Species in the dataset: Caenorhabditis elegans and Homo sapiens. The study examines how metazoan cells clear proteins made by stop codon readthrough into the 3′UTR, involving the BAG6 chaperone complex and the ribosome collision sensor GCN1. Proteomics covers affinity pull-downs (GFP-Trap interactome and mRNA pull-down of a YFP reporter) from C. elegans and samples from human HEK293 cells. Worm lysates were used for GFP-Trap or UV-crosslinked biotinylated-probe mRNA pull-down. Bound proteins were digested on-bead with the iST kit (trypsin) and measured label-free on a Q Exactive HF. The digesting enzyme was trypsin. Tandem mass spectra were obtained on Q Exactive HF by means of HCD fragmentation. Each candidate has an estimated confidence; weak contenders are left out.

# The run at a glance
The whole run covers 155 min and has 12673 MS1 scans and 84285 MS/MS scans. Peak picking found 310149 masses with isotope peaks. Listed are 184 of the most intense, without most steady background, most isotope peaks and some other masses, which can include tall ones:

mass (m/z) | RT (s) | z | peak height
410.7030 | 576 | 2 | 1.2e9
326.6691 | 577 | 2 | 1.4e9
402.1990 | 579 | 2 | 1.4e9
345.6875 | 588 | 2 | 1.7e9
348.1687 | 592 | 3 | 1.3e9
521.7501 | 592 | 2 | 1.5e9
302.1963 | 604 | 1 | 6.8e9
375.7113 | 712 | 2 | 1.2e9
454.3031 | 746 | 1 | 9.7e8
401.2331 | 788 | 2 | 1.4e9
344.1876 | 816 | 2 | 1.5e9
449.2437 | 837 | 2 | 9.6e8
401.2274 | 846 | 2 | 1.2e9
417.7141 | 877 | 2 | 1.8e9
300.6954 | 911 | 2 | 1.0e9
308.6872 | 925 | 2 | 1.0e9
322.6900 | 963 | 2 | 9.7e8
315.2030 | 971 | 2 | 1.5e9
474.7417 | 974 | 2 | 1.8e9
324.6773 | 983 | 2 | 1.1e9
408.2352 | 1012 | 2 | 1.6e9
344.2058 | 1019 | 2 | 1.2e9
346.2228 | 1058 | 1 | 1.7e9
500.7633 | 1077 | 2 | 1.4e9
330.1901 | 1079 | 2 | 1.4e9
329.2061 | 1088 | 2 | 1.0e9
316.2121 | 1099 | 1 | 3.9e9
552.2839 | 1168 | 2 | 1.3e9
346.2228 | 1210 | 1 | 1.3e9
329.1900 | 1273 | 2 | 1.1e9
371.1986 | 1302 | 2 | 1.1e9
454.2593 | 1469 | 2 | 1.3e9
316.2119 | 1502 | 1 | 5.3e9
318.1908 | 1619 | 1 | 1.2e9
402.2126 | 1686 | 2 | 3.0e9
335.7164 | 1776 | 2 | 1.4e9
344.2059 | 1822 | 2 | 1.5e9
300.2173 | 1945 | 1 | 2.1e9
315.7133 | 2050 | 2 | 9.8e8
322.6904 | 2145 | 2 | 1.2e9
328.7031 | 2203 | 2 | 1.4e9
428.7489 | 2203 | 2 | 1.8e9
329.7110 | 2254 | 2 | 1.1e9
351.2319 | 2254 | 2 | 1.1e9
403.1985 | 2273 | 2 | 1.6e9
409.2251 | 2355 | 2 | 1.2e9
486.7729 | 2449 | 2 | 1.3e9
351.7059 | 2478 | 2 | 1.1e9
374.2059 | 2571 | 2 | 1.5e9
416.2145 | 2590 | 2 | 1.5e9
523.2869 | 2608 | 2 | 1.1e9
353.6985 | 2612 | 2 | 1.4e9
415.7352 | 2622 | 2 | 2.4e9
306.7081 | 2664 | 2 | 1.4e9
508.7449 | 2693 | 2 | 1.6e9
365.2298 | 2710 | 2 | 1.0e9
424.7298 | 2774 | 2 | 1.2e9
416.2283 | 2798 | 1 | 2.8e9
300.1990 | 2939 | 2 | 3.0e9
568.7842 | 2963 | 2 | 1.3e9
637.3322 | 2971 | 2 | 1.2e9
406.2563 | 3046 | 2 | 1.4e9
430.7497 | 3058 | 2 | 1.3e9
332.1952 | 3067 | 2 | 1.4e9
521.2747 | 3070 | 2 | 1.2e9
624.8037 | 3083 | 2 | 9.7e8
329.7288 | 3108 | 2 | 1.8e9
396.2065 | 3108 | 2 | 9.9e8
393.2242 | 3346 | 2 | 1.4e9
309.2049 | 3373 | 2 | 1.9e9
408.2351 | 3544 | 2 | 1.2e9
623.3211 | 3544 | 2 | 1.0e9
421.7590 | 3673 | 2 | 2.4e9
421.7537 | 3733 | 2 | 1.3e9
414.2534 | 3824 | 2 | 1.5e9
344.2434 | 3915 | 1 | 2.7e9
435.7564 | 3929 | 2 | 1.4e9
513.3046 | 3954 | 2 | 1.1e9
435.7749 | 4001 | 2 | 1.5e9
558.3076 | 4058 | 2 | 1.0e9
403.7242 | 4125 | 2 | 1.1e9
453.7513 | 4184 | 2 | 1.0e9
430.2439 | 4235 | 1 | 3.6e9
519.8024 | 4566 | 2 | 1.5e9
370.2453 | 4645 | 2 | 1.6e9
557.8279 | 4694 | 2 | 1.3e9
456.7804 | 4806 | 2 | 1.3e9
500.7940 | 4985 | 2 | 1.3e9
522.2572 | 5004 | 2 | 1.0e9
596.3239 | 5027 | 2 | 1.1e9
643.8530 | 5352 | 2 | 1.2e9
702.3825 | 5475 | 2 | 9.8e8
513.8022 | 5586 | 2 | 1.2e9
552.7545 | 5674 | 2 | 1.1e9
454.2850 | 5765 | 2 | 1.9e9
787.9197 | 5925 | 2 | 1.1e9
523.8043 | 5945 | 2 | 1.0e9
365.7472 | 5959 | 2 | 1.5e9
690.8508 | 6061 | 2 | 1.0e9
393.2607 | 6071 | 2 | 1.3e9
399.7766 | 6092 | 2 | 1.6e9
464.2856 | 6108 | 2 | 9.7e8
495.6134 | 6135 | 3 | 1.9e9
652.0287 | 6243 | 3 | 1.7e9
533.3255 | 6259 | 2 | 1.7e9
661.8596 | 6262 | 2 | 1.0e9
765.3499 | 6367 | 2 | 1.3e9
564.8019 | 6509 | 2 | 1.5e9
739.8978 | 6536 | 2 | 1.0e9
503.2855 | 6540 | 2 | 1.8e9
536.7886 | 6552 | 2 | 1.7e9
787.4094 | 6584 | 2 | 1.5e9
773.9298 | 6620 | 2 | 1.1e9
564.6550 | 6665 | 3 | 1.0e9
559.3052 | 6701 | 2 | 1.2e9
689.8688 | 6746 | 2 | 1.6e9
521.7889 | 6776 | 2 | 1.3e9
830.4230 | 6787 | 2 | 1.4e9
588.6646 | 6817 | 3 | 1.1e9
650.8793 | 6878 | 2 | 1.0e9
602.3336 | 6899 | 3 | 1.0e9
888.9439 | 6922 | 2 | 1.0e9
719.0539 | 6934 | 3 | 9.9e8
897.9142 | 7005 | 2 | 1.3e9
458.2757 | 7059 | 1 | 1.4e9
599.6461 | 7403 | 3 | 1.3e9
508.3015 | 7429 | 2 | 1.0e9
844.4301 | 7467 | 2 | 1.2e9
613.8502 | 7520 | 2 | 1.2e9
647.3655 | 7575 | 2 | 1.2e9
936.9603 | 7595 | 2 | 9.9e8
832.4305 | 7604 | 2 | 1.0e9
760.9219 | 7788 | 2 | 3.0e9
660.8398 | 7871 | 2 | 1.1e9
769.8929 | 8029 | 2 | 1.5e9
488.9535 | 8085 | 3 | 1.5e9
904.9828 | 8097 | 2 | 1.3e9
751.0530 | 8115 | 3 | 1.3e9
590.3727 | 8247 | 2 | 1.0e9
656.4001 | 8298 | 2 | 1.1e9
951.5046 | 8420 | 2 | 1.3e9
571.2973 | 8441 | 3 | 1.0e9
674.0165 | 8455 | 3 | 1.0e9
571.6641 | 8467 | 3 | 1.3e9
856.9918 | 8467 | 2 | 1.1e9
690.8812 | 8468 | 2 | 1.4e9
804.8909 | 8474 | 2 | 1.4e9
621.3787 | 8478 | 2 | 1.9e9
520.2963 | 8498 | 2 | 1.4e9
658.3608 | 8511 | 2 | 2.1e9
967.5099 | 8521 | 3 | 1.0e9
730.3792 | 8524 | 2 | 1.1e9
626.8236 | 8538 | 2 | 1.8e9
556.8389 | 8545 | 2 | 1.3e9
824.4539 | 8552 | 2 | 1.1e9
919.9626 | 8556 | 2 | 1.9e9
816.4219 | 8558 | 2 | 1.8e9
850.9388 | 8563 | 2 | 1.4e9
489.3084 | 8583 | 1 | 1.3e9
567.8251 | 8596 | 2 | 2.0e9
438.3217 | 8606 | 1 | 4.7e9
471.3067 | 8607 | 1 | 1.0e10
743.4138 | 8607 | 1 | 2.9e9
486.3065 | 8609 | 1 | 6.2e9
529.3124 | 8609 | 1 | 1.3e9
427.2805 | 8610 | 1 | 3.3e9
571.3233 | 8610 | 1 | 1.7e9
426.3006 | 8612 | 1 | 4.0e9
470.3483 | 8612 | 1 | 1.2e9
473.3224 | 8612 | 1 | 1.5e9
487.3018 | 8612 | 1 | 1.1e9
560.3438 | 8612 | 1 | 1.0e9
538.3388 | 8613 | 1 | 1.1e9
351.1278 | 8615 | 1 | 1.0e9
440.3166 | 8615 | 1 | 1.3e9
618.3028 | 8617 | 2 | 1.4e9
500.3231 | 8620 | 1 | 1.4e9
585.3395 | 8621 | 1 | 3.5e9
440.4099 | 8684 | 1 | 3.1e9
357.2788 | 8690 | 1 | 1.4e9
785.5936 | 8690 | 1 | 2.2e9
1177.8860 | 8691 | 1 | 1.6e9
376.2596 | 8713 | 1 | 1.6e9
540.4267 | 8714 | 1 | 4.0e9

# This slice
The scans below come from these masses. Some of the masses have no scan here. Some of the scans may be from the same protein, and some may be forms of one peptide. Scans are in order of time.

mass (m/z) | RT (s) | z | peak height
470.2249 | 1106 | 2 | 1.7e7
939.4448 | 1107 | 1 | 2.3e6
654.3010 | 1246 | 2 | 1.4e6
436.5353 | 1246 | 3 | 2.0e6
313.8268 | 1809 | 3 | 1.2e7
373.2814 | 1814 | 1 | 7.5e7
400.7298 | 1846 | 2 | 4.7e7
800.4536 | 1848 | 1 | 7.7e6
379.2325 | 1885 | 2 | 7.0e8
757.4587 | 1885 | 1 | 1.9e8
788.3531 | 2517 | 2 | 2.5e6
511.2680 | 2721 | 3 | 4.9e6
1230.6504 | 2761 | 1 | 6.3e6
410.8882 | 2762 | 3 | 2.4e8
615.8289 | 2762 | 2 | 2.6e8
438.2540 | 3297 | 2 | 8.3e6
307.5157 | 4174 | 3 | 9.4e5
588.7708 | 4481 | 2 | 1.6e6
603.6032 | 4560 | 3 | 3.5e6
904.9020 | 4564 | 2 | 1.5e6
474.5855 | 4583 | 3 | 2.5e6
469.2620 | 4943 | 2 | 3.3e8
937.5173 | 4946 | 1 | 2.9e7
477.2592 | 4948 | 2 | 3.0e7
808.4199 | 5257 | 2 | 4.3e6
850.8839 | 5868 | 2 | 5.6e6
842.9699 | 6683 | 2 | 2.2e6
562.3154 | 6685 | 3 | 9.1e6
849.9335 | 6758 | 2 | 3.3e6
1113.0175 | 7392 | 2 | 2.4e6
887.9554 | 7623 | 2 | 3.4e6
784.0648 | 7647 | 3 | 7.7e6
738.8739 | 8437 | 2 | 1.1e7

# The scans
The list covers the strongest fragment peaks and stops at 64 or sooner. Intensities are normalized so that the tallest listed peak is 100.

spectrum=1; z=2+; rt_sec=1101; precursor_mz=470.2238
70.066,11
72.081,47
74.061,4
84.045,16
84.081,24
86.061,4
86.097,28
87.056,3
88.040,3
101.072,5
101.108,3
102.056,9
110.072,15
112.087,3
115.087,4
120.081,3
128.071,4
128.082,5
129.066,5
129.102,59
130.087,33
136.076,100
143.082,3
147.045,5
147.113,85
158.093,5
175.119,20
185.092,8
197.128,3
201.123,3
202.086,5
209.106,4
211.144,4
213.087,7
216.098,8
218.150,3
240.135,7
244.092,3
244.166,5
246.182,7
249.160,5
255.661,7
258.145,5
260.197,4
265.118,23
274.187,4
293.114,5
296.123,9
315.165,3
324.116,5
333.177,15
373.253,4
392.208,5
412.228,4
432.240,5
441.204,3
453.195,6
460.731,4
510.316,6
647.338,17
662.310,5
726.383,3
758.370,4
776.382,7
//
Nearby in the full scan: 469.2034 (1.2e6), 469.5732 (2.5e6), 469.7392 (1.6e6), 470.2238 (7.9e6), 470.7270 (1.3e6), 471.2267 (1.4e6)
What each peak is: 136.076 = imm Y, 147.113 = y1, 129.102 = y1-H2O, 72.081 = imm V, 130.087 = y1-NH3, 84.081 = imm K-NH3, 265.118 = a2, 647.338 = y6, 84.045 = imm E-H2O, 333.177 = y3, 102.056 = imm E, 216.098 = internal-TN, 776.382 = y7, 293.114 = b2, 258.145 = y2-H2O, 758.370 = y7-H2O, 74.061 = imm T, 101.108 = imm K, 87.056 = imm N, 315.165 = y3-H2O
Peptide: YETNVGEK (0.98)
Protein: ABC-type antigen peptide transporter (haf-4, Q9TZD9)

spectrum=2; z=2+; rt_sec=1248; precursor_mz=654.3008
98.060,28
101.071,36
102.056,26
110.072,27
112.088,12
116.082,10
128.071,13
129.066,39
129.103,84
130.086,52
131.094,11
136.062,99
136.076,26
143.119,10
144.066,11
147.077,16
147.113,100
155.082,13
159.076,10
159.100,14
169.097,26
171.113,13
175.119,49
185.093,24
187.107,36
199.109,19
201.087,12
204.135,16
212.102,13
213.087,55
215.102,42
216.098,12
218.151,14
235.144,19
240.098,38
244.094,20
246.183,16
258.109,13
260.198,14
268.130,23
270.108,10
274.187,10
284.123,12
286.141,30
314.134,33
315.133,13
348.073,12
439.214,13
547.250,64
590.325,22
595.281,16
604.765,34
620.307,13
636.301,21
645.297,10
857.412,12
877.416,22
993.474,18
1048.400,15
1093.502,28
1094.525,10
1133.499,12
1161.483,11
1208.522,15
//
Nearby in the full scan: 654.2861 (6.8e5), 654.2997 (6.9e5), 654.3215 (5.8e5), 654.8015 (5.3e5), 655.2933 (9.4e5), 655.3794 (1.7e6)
What each peak is: 147.113 = y1, 129.103 = y1-H2O, 547.250 = y9²⁺, 130.086 = y1-NH3, 215.102 = b2, 187.107 = a2, 604.765 = y10²⁺, 1093.502 = y9, 102.056 = imm E, 877.416 = y7, 1048.400 = b9, 1208.522 = y10, 260.198 = y2, 439.214 = y7²⁺, 112.088 = imm R-NH3, 284.123 = b3-H2O, 1161.483 = b10, 645.297 = parent-H2O²⁺
Peptide: VDSEGDRC(+57.02)Q(+0.98)LK (0.95)
Protein: Proteasome subunit pbs-5 (pbs-5, Q9XUV0)

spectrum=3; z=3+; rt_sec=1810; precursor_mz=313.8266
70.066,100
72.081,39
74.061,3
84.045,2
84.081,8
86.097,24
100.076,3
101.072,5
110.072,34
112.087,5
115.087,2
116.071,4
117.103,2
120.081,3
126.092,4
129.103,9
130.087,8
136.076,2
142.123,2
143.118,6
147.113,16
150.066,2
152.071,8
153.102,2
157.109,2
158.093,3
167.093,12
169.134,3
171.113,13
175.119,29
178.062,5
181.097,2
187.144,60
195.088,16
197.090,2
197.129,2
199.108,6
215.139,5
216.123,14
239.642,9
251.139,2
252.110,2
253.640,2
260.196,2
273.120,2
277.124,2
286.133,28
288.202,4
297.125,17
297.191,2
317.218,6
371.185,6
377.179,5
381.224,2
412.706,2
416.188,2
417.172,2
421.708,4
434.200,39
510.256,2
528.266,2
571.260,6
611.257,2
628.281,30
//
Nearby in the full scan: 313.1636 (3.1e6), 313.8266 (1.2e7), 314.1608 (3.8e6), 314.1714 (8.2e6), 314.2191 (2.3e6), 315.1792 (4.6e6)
What each peak is: 70.066 = imm P, 187.144 = internal-TI-CO, 434.200 = y4, 110.072 = imm H, 628.281 = y6, 175.119 = y1, 286.133 = y5²⁺, 86.097 = imm L/I, 195.088 = internal-GH, 171.113 = a2, 167.093 = internal-GH-CO, 371.185 = y7²⁺, 199.108 = b2, 571.260 = y5, 112.087 = imm R-NH3, 215.139 = internal-TI, 377.179 = y3, 421.708 = y8²⁺, 158.093 = y1-NH3, 74.061 = imm T, 417.172 = y4-NH3, 197.129 = internal-TI-H2O, 181.097 = b2-H2O, 253.640 = b5²⁺, 412.706 = y8-H2O²⁺, 252.110 = internal-GHG, 273.120 = y2-NH3, 157.109 = y1-H2O, 611.257 = y6-NH3, 416.188 = y4-H2O
Peptide: PTIGHGSDR (0.99)
Protein: 60S ribosomal protein L32 (rpl-32, Q22716)

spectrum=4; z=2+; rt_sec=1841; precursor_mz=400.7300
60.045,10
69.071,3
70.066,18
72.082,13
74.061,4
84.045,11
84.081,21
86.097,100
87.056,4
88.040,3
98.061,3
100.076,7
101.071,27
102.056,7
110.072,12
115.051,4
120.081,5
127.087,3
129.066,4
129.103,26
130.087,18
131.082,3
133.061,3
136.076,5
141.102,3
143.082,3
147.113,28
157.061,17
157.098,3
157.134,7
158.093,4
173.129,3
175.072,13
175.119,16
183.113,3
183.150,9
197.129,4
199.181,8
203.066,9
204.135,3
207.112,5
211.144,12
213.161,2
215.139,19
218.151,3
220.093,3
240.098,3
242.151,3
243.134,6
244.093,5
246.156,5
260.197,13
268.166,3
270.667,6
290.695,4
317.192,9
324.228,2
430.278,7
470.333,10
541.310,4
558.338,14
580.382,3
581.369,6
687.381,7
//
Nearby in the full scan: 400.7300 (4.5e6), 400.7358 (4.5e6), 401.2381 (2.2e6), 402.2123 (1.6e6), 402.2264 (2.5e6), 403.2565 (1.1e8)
What each peak is: 86.097 = imm L/I, 147.113 = y1, 101.071 = imm Q, 129.103 = y1-H2O, 84.081 = imm K-NH3, 70.066 = imm P, 130.087 = y1-NH3, 175.072 = a2, 260.197 = y2, 84.045 = imm Q-NH3, 470.333 = y4, 60.045 = a1, 203.066 = b2, 581.369 = y5-NH3, 88.040 = imm D, 324.228 = internal-PIL
Peptide: SDQPILK (0.95)
Protein: ABC-type antigen peptide transporter (haf-4, Q9TZD9)

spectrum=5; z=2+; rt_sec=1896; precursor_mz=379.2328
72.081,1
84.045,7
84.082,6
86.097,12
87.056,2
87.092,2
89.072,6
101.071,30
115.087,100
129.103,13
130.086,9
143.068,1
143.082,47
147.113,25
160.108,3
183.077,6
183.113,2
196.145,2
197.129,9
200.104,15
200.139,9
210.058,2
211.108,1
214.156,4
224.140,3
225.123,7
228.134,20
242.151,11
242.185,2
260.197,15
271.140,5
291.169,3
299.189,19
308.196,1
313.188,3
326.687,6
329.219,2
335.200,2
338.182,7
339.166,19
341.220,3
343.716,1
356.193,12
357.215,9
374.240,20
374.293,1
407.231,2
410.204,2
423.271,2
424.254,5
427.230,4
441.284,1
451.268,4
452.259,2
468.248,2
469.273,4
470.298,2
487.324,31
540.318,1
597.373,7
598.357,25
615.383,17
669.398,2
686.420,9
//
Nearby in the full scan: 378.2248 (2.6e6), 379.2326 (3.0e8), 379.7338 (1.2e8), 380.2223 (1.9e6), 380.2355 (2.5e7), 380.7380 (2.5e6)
What each peak is: 115.087 = a2, 143.082 = b2, 487.324 = y4, 101.071 = imm Q, 147.113 = y1, 598.357 = y5-NH3, 228.134 = internal-LN, 374.240 = y3, 615.383 = y5, 200.104 = internal-AQ, 260.197 = y2, 129.103 = y1-H2O, 356.193 = internal-QLN, 86.097 = imm L/I, 242.151 = internal-QL, 200.139 = internal-LN-CO, 357.215 = y3-NH3, 686.420 = y6, 130.086 = y1-NH3, 84.045 = imm Q-NH3, 84.082 = imm K-NH3, 271.140 = b3, 214.156 = internal-QL-CO, 427.230 = internal-AQLN, 341.220 = internal-LNI, 313.188 = internal-AQL, 669.398 = y6-NH3, 335.200 = y6-NH3²⁺, 242.185 = y2-H2O, 87.056 = imm N, 470.298 = y4-NH3, 343.716 = y6²⁺, 308.196 = y5²⁺
Peptide: AAQLNIK (0.99)
Protein: 60S ribosomal protein L32 (rpl-32, Q22716)

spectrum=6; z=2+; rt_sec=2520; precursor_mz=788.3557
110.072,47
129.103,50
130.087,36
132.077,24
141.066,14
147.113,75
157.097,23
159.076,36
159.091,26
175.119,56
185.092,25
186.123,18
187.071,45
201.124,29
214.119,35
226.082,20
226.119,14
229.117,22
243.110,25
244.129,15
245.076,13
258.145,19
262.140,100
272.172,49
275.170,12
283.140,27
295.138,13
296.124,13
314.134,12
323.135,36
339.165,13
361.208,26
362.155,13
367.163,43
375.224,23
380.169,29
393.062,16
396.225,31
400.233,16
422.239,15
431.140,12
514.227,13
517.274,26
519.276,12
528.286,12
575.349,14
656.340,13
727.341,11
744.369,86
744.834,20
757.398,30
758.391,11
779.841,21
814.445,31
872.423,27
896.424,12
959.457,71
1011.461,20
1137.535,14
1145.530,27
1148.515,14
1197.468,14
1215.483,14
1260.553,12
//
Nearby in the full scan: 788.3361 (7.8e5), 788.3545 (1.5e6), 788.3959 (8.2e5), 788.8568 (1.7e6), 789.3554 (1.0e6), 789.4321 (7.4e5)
What each peak is: 262.140 = y2, 147.113 = y1, 129.103 = y1-H2O, 110.072 = imm H, 130.087 = y1-NH3, 361.208 = y3, 185.092 = b2, 157.097 = a2, 779.841 = parent-NH3²⁺, 744.834 = y13²⁺, 1011.461 = y9, 258.145 = internal-SAV, 244.129 = y2-H2O, 1148.515 = y10, 1215.483 = b11, 1197.468 = b11-H2O, 296.124 = b3-H2O, 896.424 = y8, 314.134 = b3, 519.276 = y5
Peptide: SPENHDEFTSAVDK (0.99)
Protein: DUF4091 domain-containing protein (CELE_F31E8.5, Q19938)

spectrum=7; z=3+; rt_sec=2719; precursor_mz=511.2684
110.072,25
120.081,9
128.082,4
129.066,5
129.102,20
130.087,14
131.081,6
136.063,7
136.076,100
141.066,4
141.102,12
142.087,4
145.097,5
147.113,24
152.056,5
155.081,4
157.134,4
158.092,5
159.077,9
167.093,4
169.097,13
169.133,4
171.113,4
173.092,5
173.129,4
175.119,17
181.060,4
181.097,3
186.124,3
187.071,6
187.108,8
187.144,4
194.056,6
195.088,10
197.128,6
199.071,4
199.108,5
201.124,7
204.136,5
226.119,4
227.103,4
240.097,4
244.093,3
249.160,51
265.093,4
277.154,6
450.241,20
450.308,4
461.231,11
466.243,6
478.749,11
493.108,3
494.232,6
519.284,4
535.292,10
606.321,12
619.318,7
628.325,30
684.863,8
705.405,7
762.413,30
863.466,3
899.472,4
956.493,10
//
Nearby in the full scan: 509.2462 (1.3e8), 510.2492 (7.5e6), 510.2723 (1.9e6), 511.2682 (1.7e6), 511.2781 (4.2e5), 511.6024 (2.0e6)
What each peak is: 136.076 = imm Y, 249.160 = a2, 628.325 = y12²⁺, 762.413 = y7, 110.072 = imm H, 450.241 = y8²⁺, 175.119 = y1, 169.097 = internal-VS-H2O, 606.321 = y5, 478.749 = y9²⁺, 535.292 = y10²⁺, 956.493 = y9, 195.088 = internal-GH, 159.077 = internal-SA, 187.108 = internal-VS, 684.863 = y13²⁺, 619.318 = y12-H2O²⁺, 187.071 = internal-GE, 131.081 = internal-SA-CO, 277.154 = b2, 158.092 = y1-NH3, 167.093 = internal-GH-CO, 899.472 = y8, 519.284 = y4, 141.066 = internal-SA-H2O, 171.113 = internal-IG
Peptide: YIGEIGHGVSAK(+58.01)SR (0.70) or something else (0.30)
Protein: 60S ribosomal protein L32 (rpl-32, Q22716), if the peptide is right

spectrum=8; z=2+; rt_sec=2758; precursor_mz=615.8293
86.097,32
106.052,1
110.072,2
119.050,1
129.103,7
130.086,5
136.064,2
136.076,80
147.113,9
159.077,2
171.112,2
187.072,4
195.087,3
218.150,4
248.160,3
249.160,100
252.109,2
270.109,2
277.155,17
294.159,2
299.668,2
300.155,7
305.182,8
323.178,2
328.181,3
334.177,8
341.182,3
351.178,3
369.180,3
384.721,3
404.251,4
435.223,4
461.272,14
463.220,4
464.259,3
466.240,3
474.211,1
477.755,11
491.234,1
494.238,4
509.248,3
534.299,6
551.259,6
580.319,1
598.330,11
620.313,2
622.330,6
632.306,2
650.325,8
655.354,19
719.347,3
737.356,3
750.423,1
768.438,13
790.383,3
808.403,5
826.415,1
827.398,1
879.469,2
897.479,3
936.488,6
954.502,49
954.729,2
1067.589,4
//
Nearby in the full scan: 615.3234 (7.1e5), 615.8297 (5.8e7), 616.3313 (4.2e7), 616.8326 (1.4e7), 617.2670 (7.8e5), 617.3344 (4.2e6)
What each peak is: 249.160 = a2, 136.076 = imm Y, 954.502 = y10, 86.097 = imm L/I, 655.354 = y7, 277.155 = b2, 461.272 = y5, 768.438 = y8, 598.330 = y6, 477.755 = y10²⁺, 147.113 = y1, 305.182 = y3, 334.177 = b3, 129.103 = y1-H2O, 300.155 = internal-IGE, 534.299 = y11²⁺, 936.488 = y10-H2O, 130.086 = y1-NH3, 404.251 = y4, 463.220 = b4, 1067.589 = y11, 187.072 = internal-GE, 435.223 = a4, 218.150 = y2, 384.721 = y8²⁺, 351.178 = internal-GHGV, 195.087 = internal-GH, 897.479 = y9, 328.181 = y7²⁺, 110.072 = imm H, 171.112 = internal-IG, 252.109 = internal-GHG, 294.159 = internal-HGV, 159.077 = internal-SA, 299.668 = y6²⁺, 879.469 = y9-H2O, 750.423 = y8-H2O, 580.319 = y6-H2O
Peptide: YIGEIGHGVSAK (0.99)
Protein: 60S ribosomal protein L32 (rpl-32, Q22716)

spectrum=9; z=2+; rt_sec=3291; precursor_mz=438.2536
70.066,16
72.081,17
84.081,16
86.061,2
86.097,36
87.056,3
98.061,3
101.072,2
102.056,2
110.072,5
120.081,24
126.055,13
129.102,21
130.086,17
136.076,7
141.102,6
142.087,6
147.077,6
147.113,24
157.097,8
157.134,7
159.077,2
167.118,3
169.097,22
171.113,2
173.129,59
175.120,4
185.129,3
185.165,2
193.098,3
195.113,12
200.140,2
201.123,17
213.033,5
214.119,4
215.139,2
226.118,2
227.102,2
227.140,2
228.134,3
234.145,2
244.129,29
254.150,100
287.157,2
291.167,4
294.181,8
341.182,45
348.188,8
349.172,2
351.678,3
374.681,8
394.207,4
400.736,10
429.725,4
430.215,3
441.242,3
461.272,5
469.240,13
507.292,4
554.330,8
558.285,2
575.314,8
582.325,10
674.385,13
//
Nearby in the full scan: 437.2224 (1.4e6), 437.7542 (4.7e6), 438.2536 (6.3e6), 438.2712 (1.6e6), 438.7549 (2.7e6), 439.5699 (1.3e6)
What each peak is: 341.182 = b3, 86.097 = imm L/I, 244.129 = b2, 147.113 = y1, 120.081 = imm F, 129.102 = y1-H2O, 130.086 = y1-NH3, 70.066 = imm P, 84.081 = imm K-NH3, 469.240 = b4, 582.325 = b5, 294.181 = y2, 554.330 = a5, 441.242 = a4, 226.118 = b2-H2O, 227.102 = b2-NH3, 101.072 = imm Q
Peptide: K(+58.01)GPQIFK (0.50) or something else (0.50)
Protein: Proteasome subunit pbs-5 (pbs-5, Q9XUV0), if the peptide is right

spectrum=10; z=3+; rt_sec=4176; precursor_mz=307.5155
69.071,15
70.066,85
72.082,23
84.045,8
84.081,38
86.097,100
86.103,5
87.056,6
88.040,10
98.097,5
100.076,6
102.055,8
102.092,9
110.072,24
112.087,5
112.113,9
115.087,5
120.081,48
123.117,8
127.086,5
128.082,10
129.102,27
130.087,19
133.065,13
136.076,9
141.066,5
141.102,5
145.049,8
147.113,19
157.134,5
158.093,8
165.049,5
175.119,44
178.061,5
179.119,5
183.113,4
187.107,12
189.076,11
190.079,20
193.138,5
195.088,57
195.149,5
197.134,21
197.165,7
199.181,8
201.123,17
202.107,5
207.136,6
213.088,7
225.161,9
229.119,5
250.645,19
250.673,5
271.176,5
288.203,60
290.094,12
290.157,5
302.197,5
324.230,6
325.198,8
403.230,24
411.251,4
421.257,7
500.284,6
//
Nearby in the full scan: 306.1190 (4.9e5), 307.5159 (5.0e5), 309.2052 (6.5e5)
What each peak is: 86.097 = imm L/I, 70.066 = imm P, 288.203 = y2, 195.088 = b2, 175.119 = y1, 110.072 = imm H, 403.230 = y3, 250.645 = y4²⁺, 201.123 = internal-DL-CO, 88.040 = imm D, 158.093 = y1-NH3, 213.088 = internal-PD, 421.257 = b4, 324.230 = internal-LIP, 500.284 = y4, 229.119 = internal-DL, 112.087 = imm R-NH3, 271.176 = y2-NH3
Peptide: GHLIPDLR (0.80) or something else (0.20)
Protein: F-box domain-containing protein (fbxl-2, A0ACB1F2I9), if the peptide is right

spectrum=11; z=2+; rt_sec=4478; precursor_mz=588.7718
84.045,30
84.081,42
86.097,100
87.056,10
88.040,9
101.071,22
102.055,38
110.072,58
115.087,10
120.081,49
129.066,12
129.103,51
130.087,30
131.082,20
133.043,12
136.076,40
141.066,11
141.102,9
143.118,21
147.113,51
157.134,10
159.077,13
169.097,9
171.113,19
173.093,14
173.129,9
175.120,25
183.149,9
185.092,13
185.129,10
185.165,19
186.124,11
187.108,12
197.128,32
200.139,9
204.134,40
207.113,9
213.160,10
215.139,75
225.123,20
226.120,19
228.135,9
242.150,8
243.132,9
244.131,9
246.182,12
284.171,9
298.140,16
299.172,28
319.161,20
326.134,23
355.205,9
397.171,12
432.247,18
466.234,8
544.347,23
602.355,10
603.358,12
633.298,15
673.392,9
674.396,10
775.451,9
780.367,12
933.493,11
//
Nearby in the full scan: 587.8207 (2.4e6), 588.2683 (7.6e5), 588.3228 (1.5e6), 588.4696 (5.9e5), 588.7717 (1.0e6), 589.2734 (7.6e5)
What each peak is: 110.072 = imm H, 147.113 = y1, 129.103 = y1-H2O, 120.081 = imm F, 84.081 = imm K-NH3, 136.076 = imm Y, 84.045 = a1, 130.087 = y1-NH3, 326.134 = b3, 101.071 = imm Q, 298.140 = a3, 633.298 = y5, 397.171 = b4, 780.367 = y6, 88.040 = imm D, 355.205 = y3, 284.171 = y2
Peptide: (-17.03)-QDVAFYDAHK (0.99)
Protein: ABC-type antigen peptide transporter (haf-4, Q9TZD9)

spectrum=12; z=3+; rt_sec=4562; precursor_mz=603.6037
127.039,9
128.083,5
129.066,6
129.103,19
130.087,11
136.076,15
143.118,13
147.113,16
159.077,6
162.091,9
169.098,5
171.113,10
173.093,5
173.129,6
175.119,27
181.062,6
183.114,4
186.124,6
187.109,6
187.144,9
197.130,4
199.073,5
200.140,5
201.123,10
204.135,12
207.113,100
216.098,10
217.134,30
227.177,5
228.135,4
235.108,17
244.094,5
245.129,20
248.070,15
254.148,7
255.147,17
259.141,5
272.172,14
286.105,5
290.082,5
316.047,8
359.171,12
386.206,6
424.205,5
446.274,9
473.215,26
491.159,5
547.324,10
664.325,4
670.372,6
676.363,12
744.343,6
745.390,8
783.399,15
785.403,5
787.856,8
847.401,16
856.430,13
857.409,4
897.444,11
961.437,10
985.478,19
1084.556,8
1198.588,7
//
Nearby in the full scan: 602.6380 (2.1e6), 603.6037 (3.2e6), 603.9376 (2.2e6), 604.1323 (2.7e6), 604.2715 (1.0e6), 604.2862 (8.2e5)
What each peak is: 207.113 = a2, 129.103 = y1-H2O, 985.478 = y8, 235.108 = b2, 147.113 = y1, 136.076 = imm Y, 856.430 = y7, 204.135 = y2, 130.087 = y1-NH3, 1084.556 = y9, 787.856 = y13²⁺, 1198.588 = y10, 670.372 = y5, 186.124 = y2-H2O, 187.109 = y2-NH3, 744.343 = y12²⁺, 785.403 = y6, 491.159 = internal-SC(+57.02)EN, 664.325 = y11²⁺
Peptide: SFSC(+57.02)ENVEADRFYGK (0.99)
Protein: ABC-type antigen peptide transporter (haf-4, Q9TZD9)

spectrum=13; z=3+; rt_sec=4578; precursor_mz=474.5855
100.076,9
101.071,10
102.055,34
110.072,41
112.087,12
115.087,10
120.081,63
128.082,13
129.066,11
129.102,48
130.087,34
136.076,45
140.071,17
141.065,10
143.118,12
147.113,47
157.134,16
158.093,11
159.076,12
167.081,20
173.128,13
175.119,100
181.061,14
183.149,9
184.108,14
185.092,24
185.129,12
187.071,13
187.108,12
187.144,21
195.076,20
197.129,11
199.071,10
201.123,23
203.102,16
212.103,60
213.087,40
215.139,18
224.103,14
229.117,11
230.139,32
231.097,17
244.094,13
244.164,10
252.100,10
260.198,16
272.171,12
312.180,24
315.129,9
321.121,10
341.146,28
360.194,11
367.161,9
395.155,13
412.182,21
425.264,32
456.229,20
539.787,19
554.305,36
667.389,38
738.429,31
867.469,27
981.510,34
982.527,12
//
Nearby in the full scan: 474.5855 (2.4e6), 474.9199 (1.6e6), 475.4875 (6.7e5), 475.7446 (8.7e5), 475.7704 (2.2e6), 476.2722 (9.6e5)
What each peak is: 175.119 = y1, 110.072 = imm H, 213.087 = b2-H2O, 667.389 = y5, 554.305 = y4, 102.055 = a1, 981.510 = y8, 425.264 = y3, 738.429 = y6, 341.146 = internal-PNE, 867.469 = y7, 312.180 = y2, 412.182 = internal-PNEA, 539.787 = y9²⁺, 231.097 = b2, 203.102 = a2, 112.087 = imm R-NH3, 360.194 = y9³⁺, 158.093 = y1-NH3, 315.129 = internal-NEA
Peptide: ETIPNEALEIHR (0.99)
Protein: Tudor domain-containing protein (ekl-1, Q19731)

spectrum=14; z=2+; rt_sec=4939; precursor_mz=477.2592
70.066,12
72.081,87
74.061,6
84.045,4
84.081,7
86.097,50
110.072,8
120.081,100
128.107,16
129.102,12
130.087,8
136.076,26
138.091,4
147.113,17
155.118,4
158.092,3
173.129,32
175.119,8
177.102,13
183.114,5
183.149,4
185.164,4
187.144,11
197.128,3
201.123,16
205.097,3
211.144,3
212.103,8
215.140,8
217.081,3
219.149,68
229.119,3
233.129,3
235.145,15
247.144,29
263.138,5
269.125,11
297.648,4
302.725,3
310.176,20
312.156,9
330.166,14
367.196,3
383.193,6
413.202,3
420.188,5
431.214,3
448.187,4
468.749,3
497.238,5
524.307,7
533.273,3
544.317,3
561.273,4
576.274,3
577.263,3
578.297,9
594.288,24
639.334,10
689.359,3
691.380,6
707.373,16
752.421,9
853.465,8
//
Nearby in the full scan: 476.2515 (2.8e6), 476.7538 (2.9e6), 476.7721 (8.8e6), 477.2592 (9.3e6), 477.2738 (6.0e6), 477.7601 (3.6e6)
What each peak is: 120.081 = imm F, 72.081 = imm V, 219.149 = a2, 86.097 = imm L/I, 247.144 = b2, 136.076 = imm Y, 594.288 = y5, 310.176 = y2, 147.113 = y1, 707.373 = y6, 70.066 = imm P, 129.102 = y1-H2O, 130.087 = y1-NH3, 84.081 = imm K-NH3, 297.648 = y5²⁺, 367.196 = y3, 577.263 = y5-NH3, 468.749 = parent-NH3²⁺
Peptide: FVLP(+15.99)NGYK (0.35) or something else (0.65)
Protein: 60S ribosomal protein L32 (rpl-32, Q22716), if the peptide is right

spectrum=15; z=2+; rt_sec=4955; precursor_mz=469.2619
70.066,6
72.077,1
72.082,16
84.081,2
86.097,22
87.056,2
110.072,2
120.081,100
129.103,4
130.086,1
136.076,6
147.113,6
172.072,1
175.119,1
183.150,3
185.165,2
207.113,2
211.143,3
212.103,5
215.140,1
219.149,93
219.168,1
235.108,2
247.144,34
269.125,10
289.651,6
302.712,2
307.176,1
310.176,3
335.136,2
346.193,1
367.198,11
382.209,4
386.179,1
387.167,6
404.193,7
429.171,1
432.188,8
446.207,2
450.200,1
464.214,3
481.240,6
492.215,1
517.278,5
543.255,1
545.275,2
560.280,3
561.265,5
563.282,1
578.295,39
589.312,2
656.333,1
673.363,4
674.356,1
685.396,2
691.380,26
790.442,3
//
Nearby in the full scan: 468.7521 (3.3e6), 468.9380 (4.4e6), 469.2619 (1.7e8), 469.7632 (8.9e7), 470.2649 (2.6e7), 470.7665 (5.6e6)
What each peak is: 120.081 = imm F, 219.149 = a2, 578.295 = y5, 247.144 = b2, 691.380 = y6, 86.097 = imm L/I, 72.082 = imm V, 367.198 = y3, 269.125 = internal-PNG, 432.188 = internal-PNGY, 147.113 = y1, 289.651 = y5²⁺, 136.076 = imm Y, 70.066 = imm P, 481.240 = y4, 212.103 = internal-PN, 561.265 = y5-NH3, 129.103 = y1-H2O, 382.209 = internal-LPNG, 464.214 = y4-NH3, 310.176 = y2, 790.442 = y7, 183.150 = internal-LP-CO, 211.143 = internal-LP, 84.081 = imm K-NH3, 335.136 = internal-NGY, 87.056 = imm N, 130.086 = y1-NH3, 674.356 = y6-NH3, 346.193 = y6²⁺, 172.072 = internal-NG
Peptide: FVLPNGYK (0.99)
Protein: 60S ribosomal protein L32 (rpl-32, Q22716)

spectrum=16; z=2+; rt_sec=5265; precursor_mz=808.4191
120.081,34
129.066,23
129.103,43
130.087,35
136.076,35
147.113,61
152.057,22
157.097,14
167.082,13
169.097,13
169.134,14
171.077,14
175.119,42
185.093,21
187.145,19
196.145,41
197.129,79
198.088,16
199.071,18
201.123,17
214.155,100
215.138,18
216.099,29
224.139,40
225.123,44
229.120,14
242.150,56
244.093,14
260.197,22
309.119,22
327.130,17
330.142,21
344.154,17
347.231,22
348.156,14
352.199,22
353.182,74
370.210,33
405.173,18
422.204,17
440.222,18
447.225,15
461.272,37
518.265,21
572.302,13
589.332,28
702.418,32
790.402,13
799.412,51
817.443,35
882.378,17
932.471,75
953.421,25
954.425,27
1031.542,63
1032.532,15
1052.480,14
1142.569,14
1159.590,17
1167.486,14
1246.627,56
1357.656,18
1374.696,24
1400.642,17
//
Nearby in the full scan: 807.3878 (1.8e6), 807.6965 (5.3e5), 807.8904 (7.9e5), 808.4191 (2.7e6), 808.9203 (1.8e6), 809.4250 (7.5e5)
What each peak is: 214.155 = a2, 932.471 = y8, 353.182 = b3-NH3, 1031.542 = y9, 147.113 = y1, 1246.627 = y11, 242.150 = b2, 799.412 = parent-H2O²⁺, 225.123 = b2-NH3, 129.103 = y1-H2O, 224.139 = b2-H2O, 461.272 = y4, 817.443 = y7, 130.087 = y1-NH3, 370.210 = b3, 702.418 = y6, 216.099 = internal-QS, 589.332 = y5, 1374.696 = y12, 347.231 = y3, 260.197 = y2, 352.199 = b3-H2O, 330.142 = internal-QNS, 440.222 = b4-NH3, 1357.656 = y12-NH3, 201.123 = internal-SI, 1159.590 = y10, 198.088 = internal-QS-H2O, 1142.569 = y10-NH3, 229.120 = internal-DL, 572.302 = y5-NH3
Peptide: QLQSQVDDLQNSIK (0.99)
Protein: Peroxisomal membrane protein PEX14 (prx-14, Q93930)

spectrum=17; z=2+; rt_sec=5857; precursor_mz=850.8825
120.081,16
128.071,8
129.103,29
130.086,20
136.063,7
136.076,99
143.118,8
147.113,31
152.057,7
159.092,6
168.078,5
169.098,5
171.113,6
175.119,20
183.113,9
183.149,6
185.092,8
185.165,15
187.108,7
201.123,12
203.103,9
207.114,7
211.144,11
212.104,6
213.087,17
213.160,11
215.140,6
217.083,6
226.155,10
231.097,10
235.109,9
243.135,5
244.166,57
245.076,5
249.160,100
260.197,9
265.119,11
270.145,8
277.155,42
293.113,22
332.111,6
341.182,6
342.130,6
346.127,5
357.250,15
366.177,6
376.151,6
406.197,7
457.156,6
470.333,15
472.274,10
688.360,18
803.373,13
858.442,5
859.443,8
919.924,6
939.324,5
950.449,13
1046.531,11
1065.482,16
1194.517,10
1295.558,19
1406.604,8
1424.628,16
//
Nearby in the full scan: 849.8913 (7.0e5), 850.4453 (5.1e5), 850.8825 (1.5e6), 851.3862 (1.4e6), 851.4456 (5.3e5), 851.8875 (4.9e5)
What each peak is: 249.160 = a2, 136.076 = imm Y, 244.166 = y2, 277.155 = b2, 147.113 = y1, 129.103 = y1-H2O, 293.113 = internal-YE, 130.086 = y1-NH3, 1295.558 = y11, 688.360 = y6, 213.087 = internal-ET-H2O, 120.081 = imm F, 1065.482 = y9, 357.250 = y3, 950.449 = y8, 803.373 = y7, 265.119 = internal-YE-CO, 211.144 = internal-LP, 1194.517 = y10, 231.097 = internal-ET, 472.274 = y4, 226.155 = y2-H2O, 203.103 = internal-ET-CO, 1406.604 = y12-H2O, 406.197 = b3, 183.149 = internal-LP-CO, 332.111 = internal-DSE, 217.083 = internal-SE, 346.127 = internal-TED, 245.076 = internal-ED
Peptide: IYETEDFDSEDLPK (0.99)
Protein: Cathepsin Z-1 (cpz-1, G5EGP8)

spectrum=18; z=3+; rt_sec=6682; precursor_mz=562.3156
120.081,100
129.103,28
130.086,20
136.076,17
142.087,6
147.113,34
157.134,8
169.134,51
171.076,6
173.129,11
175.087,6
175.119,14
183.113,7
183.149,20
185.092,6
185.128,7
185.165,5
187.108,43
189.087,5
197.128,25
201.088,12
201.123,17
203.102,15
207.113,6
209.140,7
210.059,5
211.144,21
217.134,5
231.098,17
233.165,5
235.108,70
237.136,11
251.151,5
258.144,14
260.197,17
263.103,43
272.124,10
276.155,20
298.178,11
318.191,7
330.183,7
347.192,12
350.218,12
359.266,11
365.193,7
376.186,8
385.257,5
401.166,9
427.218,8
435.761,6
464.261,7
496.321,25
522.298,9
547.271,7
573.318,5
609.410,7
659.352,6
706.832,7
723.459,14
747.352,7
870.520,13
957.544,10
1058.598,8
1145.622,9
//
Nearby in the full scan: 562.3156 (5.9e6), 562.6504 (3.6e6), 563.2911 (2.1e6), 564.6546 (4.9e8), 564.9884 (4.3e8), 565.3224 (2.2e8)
What each peak is: 120.081 = imm F, 147.113 = y1, 129.103 = y1-H2O, 496.321 = y4, 211.144 = b2, 183.149 = a2, 130.086 = y1-NH3, 260.197 = y2, 723.459 = y6, 870.520 = y7, 350.218 = internal-IHV, 298.178 = internal-PVT, 359.266 = y3, 957.544 = y8, 1145.622 = y10, 522.298 = b5-H2O, 427.218 = internal-PVTE, 1058.598 = y9, 365.193 = internal-NIH, 464.261 = internal-NIHV, 609.410 = y5, 435.761 = y7²⁺, 573.318 = y10²⁺
Peptide: LPVTESTSFNIHVIK (0.99)
Protein: DUF4091 domain-containing protein (CELE_F31E8.5, Q19938)

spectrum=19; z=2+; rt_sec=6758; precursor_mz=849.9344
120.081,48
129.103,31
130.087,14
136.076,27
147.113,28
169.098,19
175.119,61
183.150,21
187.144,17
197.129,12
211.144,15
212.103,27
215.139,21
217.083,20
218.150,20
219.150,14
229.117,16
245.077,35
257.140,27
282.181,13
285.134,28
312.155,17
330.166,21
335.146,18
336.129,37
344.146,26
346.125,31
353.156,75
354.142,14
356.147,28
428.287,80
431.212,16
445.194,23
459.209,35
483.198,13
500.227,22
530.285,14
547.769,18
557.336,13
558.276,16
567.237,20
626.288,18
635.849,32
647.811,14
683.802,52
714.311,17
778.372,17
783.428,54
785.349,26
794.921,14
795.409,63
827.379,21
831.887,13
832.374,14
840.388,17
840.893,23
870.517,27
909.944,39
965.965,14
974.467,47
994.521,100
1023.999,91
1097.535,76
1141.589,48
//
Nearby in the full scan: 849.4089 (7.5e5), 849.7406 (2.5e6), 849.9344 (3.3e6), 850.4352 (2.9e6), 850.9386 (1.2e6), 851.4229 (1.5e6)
What each peak is: 994.521 = y9, 428.287 = y4, 783.428 = y7, 120.081 = imm F, 1141.589 = y10, 459.209 = b4, 346.125 = internal-TDE, 129.103 = y1-H2O, 356.147 = internal-PEE, 147.113 = y1, 344.146 = internal-DEV, 445.194 = internal-TDEV, 215.139 = b2, 330.166 = b3, 218.150 = y2, 567.237 = internal-PNPEE, 187.144 = a2, 312.155 = b3-H2O, 431.212 = a4, 558.276 = b5, 530.285 = a5, 130.087 = y1-NH3, 282.181 = internal-PIA, 557.336 = y5, 197.129 = b2-H2O
Peptide: LTDEVFPNPEEPIAK (0.99)
Protein: Tudor domain-containing protein (ekl-1, Q19731)

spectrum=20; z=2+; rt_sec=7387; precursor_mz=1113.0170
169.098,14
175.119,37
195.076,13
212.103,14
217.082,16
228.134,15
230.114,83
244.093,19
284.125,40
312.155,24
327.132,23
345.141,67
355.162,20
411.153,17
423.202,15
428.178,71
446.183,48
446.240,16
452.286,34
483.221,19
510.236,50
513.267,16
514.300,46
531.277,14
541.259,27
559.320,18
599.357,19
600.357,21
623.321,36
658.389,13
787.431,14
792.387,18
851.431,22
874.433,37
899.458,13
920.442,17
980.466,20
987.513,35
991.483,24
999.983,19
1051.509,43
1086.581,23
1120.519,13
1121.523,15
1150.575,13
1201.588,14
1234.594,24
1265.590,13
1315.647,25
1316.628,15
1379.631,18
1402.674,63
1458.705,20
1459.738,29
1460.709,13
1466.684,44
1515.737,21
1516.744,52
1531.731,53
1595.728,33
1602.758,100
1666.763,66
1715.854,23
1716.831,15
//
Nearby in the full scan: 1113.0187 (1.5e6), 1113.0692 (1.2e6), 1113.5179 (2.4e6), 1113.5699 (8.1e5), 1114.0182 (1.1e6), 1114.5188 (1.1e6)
What each peak is: 1602.758 = y15-CH4SO, 230.114 = b2, 428.178 = b4-H2O, 345.141 = b3, 1666.763 = y15, 1402.674 = y13-CH4SO, 1531.731 = y14-CH4SO, 510.236 = y4, 446.183 = b4, 1466.684 = y13, 1051.509 = y9, 175.119 = y1, 623.321 = y5, 987.513 = y9-CH4SO, 1595.728 = y14, 541.259 = b5-H2O, 1315.647 = y12-CH4SO, 1086.581 = y10-CH4SO, 1715.854 = y16-CH4SO, 327.132 = b3-H2O, 851.431 = y7, 980.466 = y8, 244.093 = internal-QD, 559.320 = y5-CH4SO, 1379.631 = y12, 217.082 = internal-DT, 423.202 = y3, 212.103 = b2-H2O, 787.431 = y7-CH4SO, 1265.590 = y11, 1150.575 = y10, 658.389 = y6-CH4SO
Peptide: TQDTIAESNDVAEEVLSTM(+15.99)R (0.99)
Protein: ABC-type antigen peptide transporter (haf-4, Q9TZD9)

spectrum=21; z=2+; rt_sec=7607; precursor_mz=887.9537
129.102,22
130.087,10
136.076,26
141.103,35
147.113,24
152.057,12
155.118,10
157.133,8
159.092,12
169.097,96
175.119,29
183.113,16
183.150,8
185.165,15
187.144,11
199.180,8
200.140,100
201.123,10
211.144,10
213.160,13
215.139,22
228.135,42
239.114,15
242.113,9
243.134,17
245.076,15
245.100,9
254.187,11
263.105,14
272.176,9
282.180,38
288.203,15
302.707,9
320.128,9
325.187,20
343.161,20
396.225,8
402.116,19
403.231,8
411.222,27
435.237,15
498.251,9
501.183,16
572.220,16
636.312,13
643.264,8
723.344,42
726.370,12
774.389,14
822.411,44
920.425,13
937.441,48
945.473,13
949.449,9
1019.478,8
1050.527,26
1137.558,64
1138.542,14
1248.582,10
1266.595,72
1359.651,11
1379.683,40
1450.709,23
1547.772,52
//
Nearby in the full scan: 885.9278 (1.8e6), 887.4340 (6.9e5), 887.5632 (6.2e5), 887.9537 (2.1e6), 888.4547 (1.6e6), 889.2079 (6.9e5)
What each peak is: 200.140 = a2, 169.097 = internal-PA, 1266.595 = y11, 1137.558 = y10, 1547.772 = y14, 937.441 = y8, 822.411 = y7, 228.135 = b2, 723.344 = y6, 1379.683 = y12, 282.180 = internal-LPA, 141.103 = internal-PA-CO, 175.119 = y1, 411.222 = internal-PAIE, 136.076 = imm Y, 1050.527 = y9, 1450.709 = y13, 215.139 = internal-IE-CO, 325.187 = b3, 243.134 = internal-IE, 183.113 = internal-SL-H2O, 435.237 = y3, 774.389 = y14²⁺, 636.312 = y5, 1248.582 = y11-H2O, 211.144 = internal-LP, 201.123 = internal-SL, 396.225 = b4, 183.150 = internal-LP-CO
Peptide: NLPAIESLDVSSNPYR (0.99)
Protein: ELRR (Extracellular Leucine-Rich Repeat) ONly (lron-9, O02329)

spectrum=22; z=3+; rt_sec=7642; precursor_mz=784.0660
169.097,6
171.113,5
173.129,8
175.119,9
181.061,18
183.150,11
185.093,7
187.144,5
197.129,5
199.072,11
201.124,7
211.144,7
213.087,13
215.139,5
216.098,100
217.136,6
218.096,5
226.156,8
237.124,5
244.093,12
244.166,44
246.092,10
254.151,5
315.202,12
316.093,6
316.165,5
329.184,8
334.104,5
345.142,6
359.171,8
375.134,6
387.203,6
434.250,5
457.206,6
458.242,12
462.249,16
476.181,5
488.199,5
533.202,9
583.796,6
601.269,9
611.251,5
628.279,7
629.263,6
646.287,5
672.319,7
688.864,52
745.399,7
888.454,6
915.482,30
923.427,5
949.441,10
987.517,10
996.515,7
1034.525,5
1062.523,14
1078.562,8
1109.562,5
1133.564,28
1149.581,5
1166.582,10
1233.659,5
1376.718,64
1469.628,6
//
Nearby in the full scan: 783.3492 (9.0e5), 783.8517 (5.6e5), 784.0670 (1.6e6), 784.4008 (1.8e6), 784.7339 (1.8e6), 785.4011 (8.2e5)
What each peak is: 216.098 = b2, 1376.718 = y13, 688.864 = y13²⁺, 244.166 = y2, 915.482 = y8, 462.249 = internal-PIGGH, 458.242 = y8²⁺, 244.093 = internal-EN, 315.202 = y3, 183.150 = internal-IP-CO, 199.072 = b2-NH3, 1166.582 = y11, 246.092 = internal-NM, 329.184 = b3, 226.156 = y2-H2O, 672.319 = internal-PQMMIA, 211.144 = internal-IP, 745.399 = y14²⁺, 345.142 = internal-TEN, 375.134 = internal-ENM, 583.796 = y11²⁺, 169.097 = internal-AP, 171.113 = internal-IG, 476.181 = internal-TENM, 1109.562 = y10, 488.199 = internal-PQMM, 218.096 = internal-NM-CO
Peptide: SQIGTENMIPIGGHPQMMIAPK (0.90)
Protein: Peroxisomal membrane protein PEX14 (prx-14, Q93930)

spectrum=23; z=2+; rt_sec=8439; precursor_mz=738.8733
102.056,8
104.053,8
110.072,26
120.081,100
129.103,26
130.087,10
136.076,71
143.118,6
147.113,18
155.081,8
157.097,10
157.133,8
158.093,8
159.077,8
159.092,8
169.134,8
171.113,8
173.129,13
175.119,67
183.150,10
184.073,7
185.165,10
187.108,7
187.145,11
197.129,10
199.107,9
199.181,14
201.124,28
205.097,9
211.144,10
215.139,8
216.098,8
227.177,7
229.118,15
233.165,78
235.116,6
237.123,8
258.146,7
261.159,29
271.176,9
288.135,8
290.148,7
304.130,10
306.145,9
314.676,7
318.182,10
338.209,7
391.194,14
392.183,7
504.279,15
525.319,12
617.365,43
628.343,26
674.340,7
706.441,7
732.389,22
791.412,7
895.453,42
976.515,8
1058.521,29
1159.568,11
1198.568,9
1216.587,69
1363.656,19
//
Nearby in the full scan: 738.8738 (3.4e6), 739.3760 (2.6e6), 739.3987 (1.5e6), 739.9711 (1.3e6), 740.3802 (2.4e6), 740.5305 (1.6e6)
What each peak is: 120.081 = imm F, 233.165 = a2, 136.076 = imm Y, 1216.587 = y10, 175.119 = y1, 617.365 = y5, 895.453 = y7, 261.159 = b2, 1058.521 = y8, 201.124 = internal-LS, 732.389 = y6, 1363.656 = y11, 229.118 = internal-DL, 504.279 = y4, 391.194 = y3, 199.181 = internal-LL-CO, 173.129 = internal-LS-CO, 1159.568 = y9, 318.182 = b3, 1198.568 = y10-H2O, 205.097 = internal-FG, 306.145 = internal-FGT, 102.056 = imm E, 158.093 = y1-NH3, 288.135 = internal-FGT-H2O, 159.077 = internal-GT, 392.183 = internal-YDL, 227.177 = internal-LL
Peptide: IFGTYYDLLSER (0.99)
Protein: ABC-type antigen peptide transporter (haf-4, Q9TZD9)

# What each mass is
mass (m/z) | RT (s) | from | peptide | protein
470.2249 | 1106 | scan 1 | YETNVGEK | haf-4
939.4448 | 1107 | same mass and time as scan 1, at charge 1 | YETNVGEK | haf-4
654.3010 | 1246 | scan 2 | VDSEGDRC(+57.02)Q(+0.98)LK | pbs-5
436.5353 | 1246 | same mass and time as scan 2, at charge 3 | VDSEGDRC(+57.02)Q(+0.98)LK | pbs-5
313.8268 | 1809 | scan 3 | PTIGHGSDR | rpl-32
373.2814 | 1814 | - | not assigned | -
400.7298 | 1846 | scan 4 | SDQPILK | haf-4
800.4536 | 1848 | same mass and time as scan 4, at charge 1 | SDQPILK | haf-4
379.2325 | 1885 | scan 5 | AAQLNIK | rpl-32
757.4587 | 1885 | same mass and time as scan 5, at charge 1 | AAQLNIK | rpl-32
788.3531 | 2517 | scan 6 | SPENHDEFTSAVDK | DUF4091 domain-containing protein (Q19938)
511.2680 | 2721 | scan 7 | YIGEIGHGVSAK(+58.01)SR (uncertain) | rpl-32, if the peptide is right
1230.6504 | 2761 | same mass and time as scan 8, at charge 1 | YIGEIGHGVSAK | rpl-32
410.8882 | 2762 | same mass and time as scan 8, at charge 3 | YIGEIGHGVSAK | rpl-32
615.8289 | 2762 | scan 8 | YIGEIGHGVSAK | rpl-32
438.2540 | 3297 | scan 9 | K(+58.01)GPQIFK (uncertain) | pbs-5, if the peptide is right
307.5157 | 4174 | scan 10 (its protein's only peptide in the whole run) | GHLIPDLR (uncertain) | fbxl-2, if the peptide is right (rests on one peptide)
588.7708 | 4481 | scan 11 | (-17.03)-QDVAFYDAHK | haf-4
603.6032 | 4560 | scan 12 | SFSC(+57.02)ENVEADRFYGK | haf-4
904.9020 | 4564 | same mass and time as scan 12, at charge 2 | SFSC(+57.02)ENVEADRFYGK | haf-4
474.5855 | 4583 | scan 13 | ETIPNEALEIHR | ekl-1
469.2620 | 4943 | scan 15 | FVLPNGYK | rpl-32
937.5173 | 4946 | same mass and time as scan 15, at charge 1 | FVLPNGYK | rpl-32
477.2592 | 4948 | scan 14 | FVLP(+15.99)NGYK (only a guess) | rpl-32, if the peptide is right
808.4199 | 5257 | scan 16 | QLQSQVDDLQNSIK | prx-14
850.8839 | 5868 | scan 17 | IYETEDFDSEDLPK | cpz-1
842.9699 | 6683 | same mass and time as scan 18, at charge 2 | LPVTESTSFNIHVIK | DUF4091 domain-containing protein (Q19938)
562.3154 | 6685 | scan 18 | LPVTESTSFNIHVIK | DUF4091 domain-containing protein (Q19938)
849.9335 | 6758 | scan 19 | LTDEVFPNPEEPIAK | ekl-1
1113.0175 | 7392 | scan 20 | TQDTIAESNDVAEEVLSTM(+15.99)R | haf-4
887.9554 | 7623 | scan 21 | NLPAIESLDVSSNPYR | lron-9
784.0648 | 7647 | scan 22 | SQIGTENMIPIGGHPQMMIAPK | prx-14
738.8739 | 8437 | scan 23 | IFGTYYDLLSER | haf-4

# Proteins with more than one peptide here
- Scans 1, 4, 11, 12, 20 and 23: 6 peptides of ABC-type antigen peptide transporter (haf-4, Q9TZD9). These scans cover residues 266-275, 339-370, 374-388, 511-517 and 625-632 of its 787 residues.
- Scans 3, 5, 8 and 15: 4 peptides of 60S ribosomal protein L32 (rpl-32, Q22716). These scans cover residues 55-63, 67-74, 94-105 and 114-120 of its 134 residues. Scans 7 and 14 may belong here too.
- Scans 6 and 18: 2 peptides of DUF4091 domain-containing protein (CELE_F31E8.5, Q19938). These scans cover residues 164-177 and 419-433 of its 472 residues.
- Scans 13 and 19: 2 peptides of Tudor domain-containing protein (ekl-1, Q19731). These scans cover residues 8-22 and 269-280 of its 606 residues.
- Scans 16 and 22: 2 peptides of Peroxisomal membrane protein PEX14 (prx-14, Q93930). These scans cover residues 62-83 and 129-142 of its 258 residues.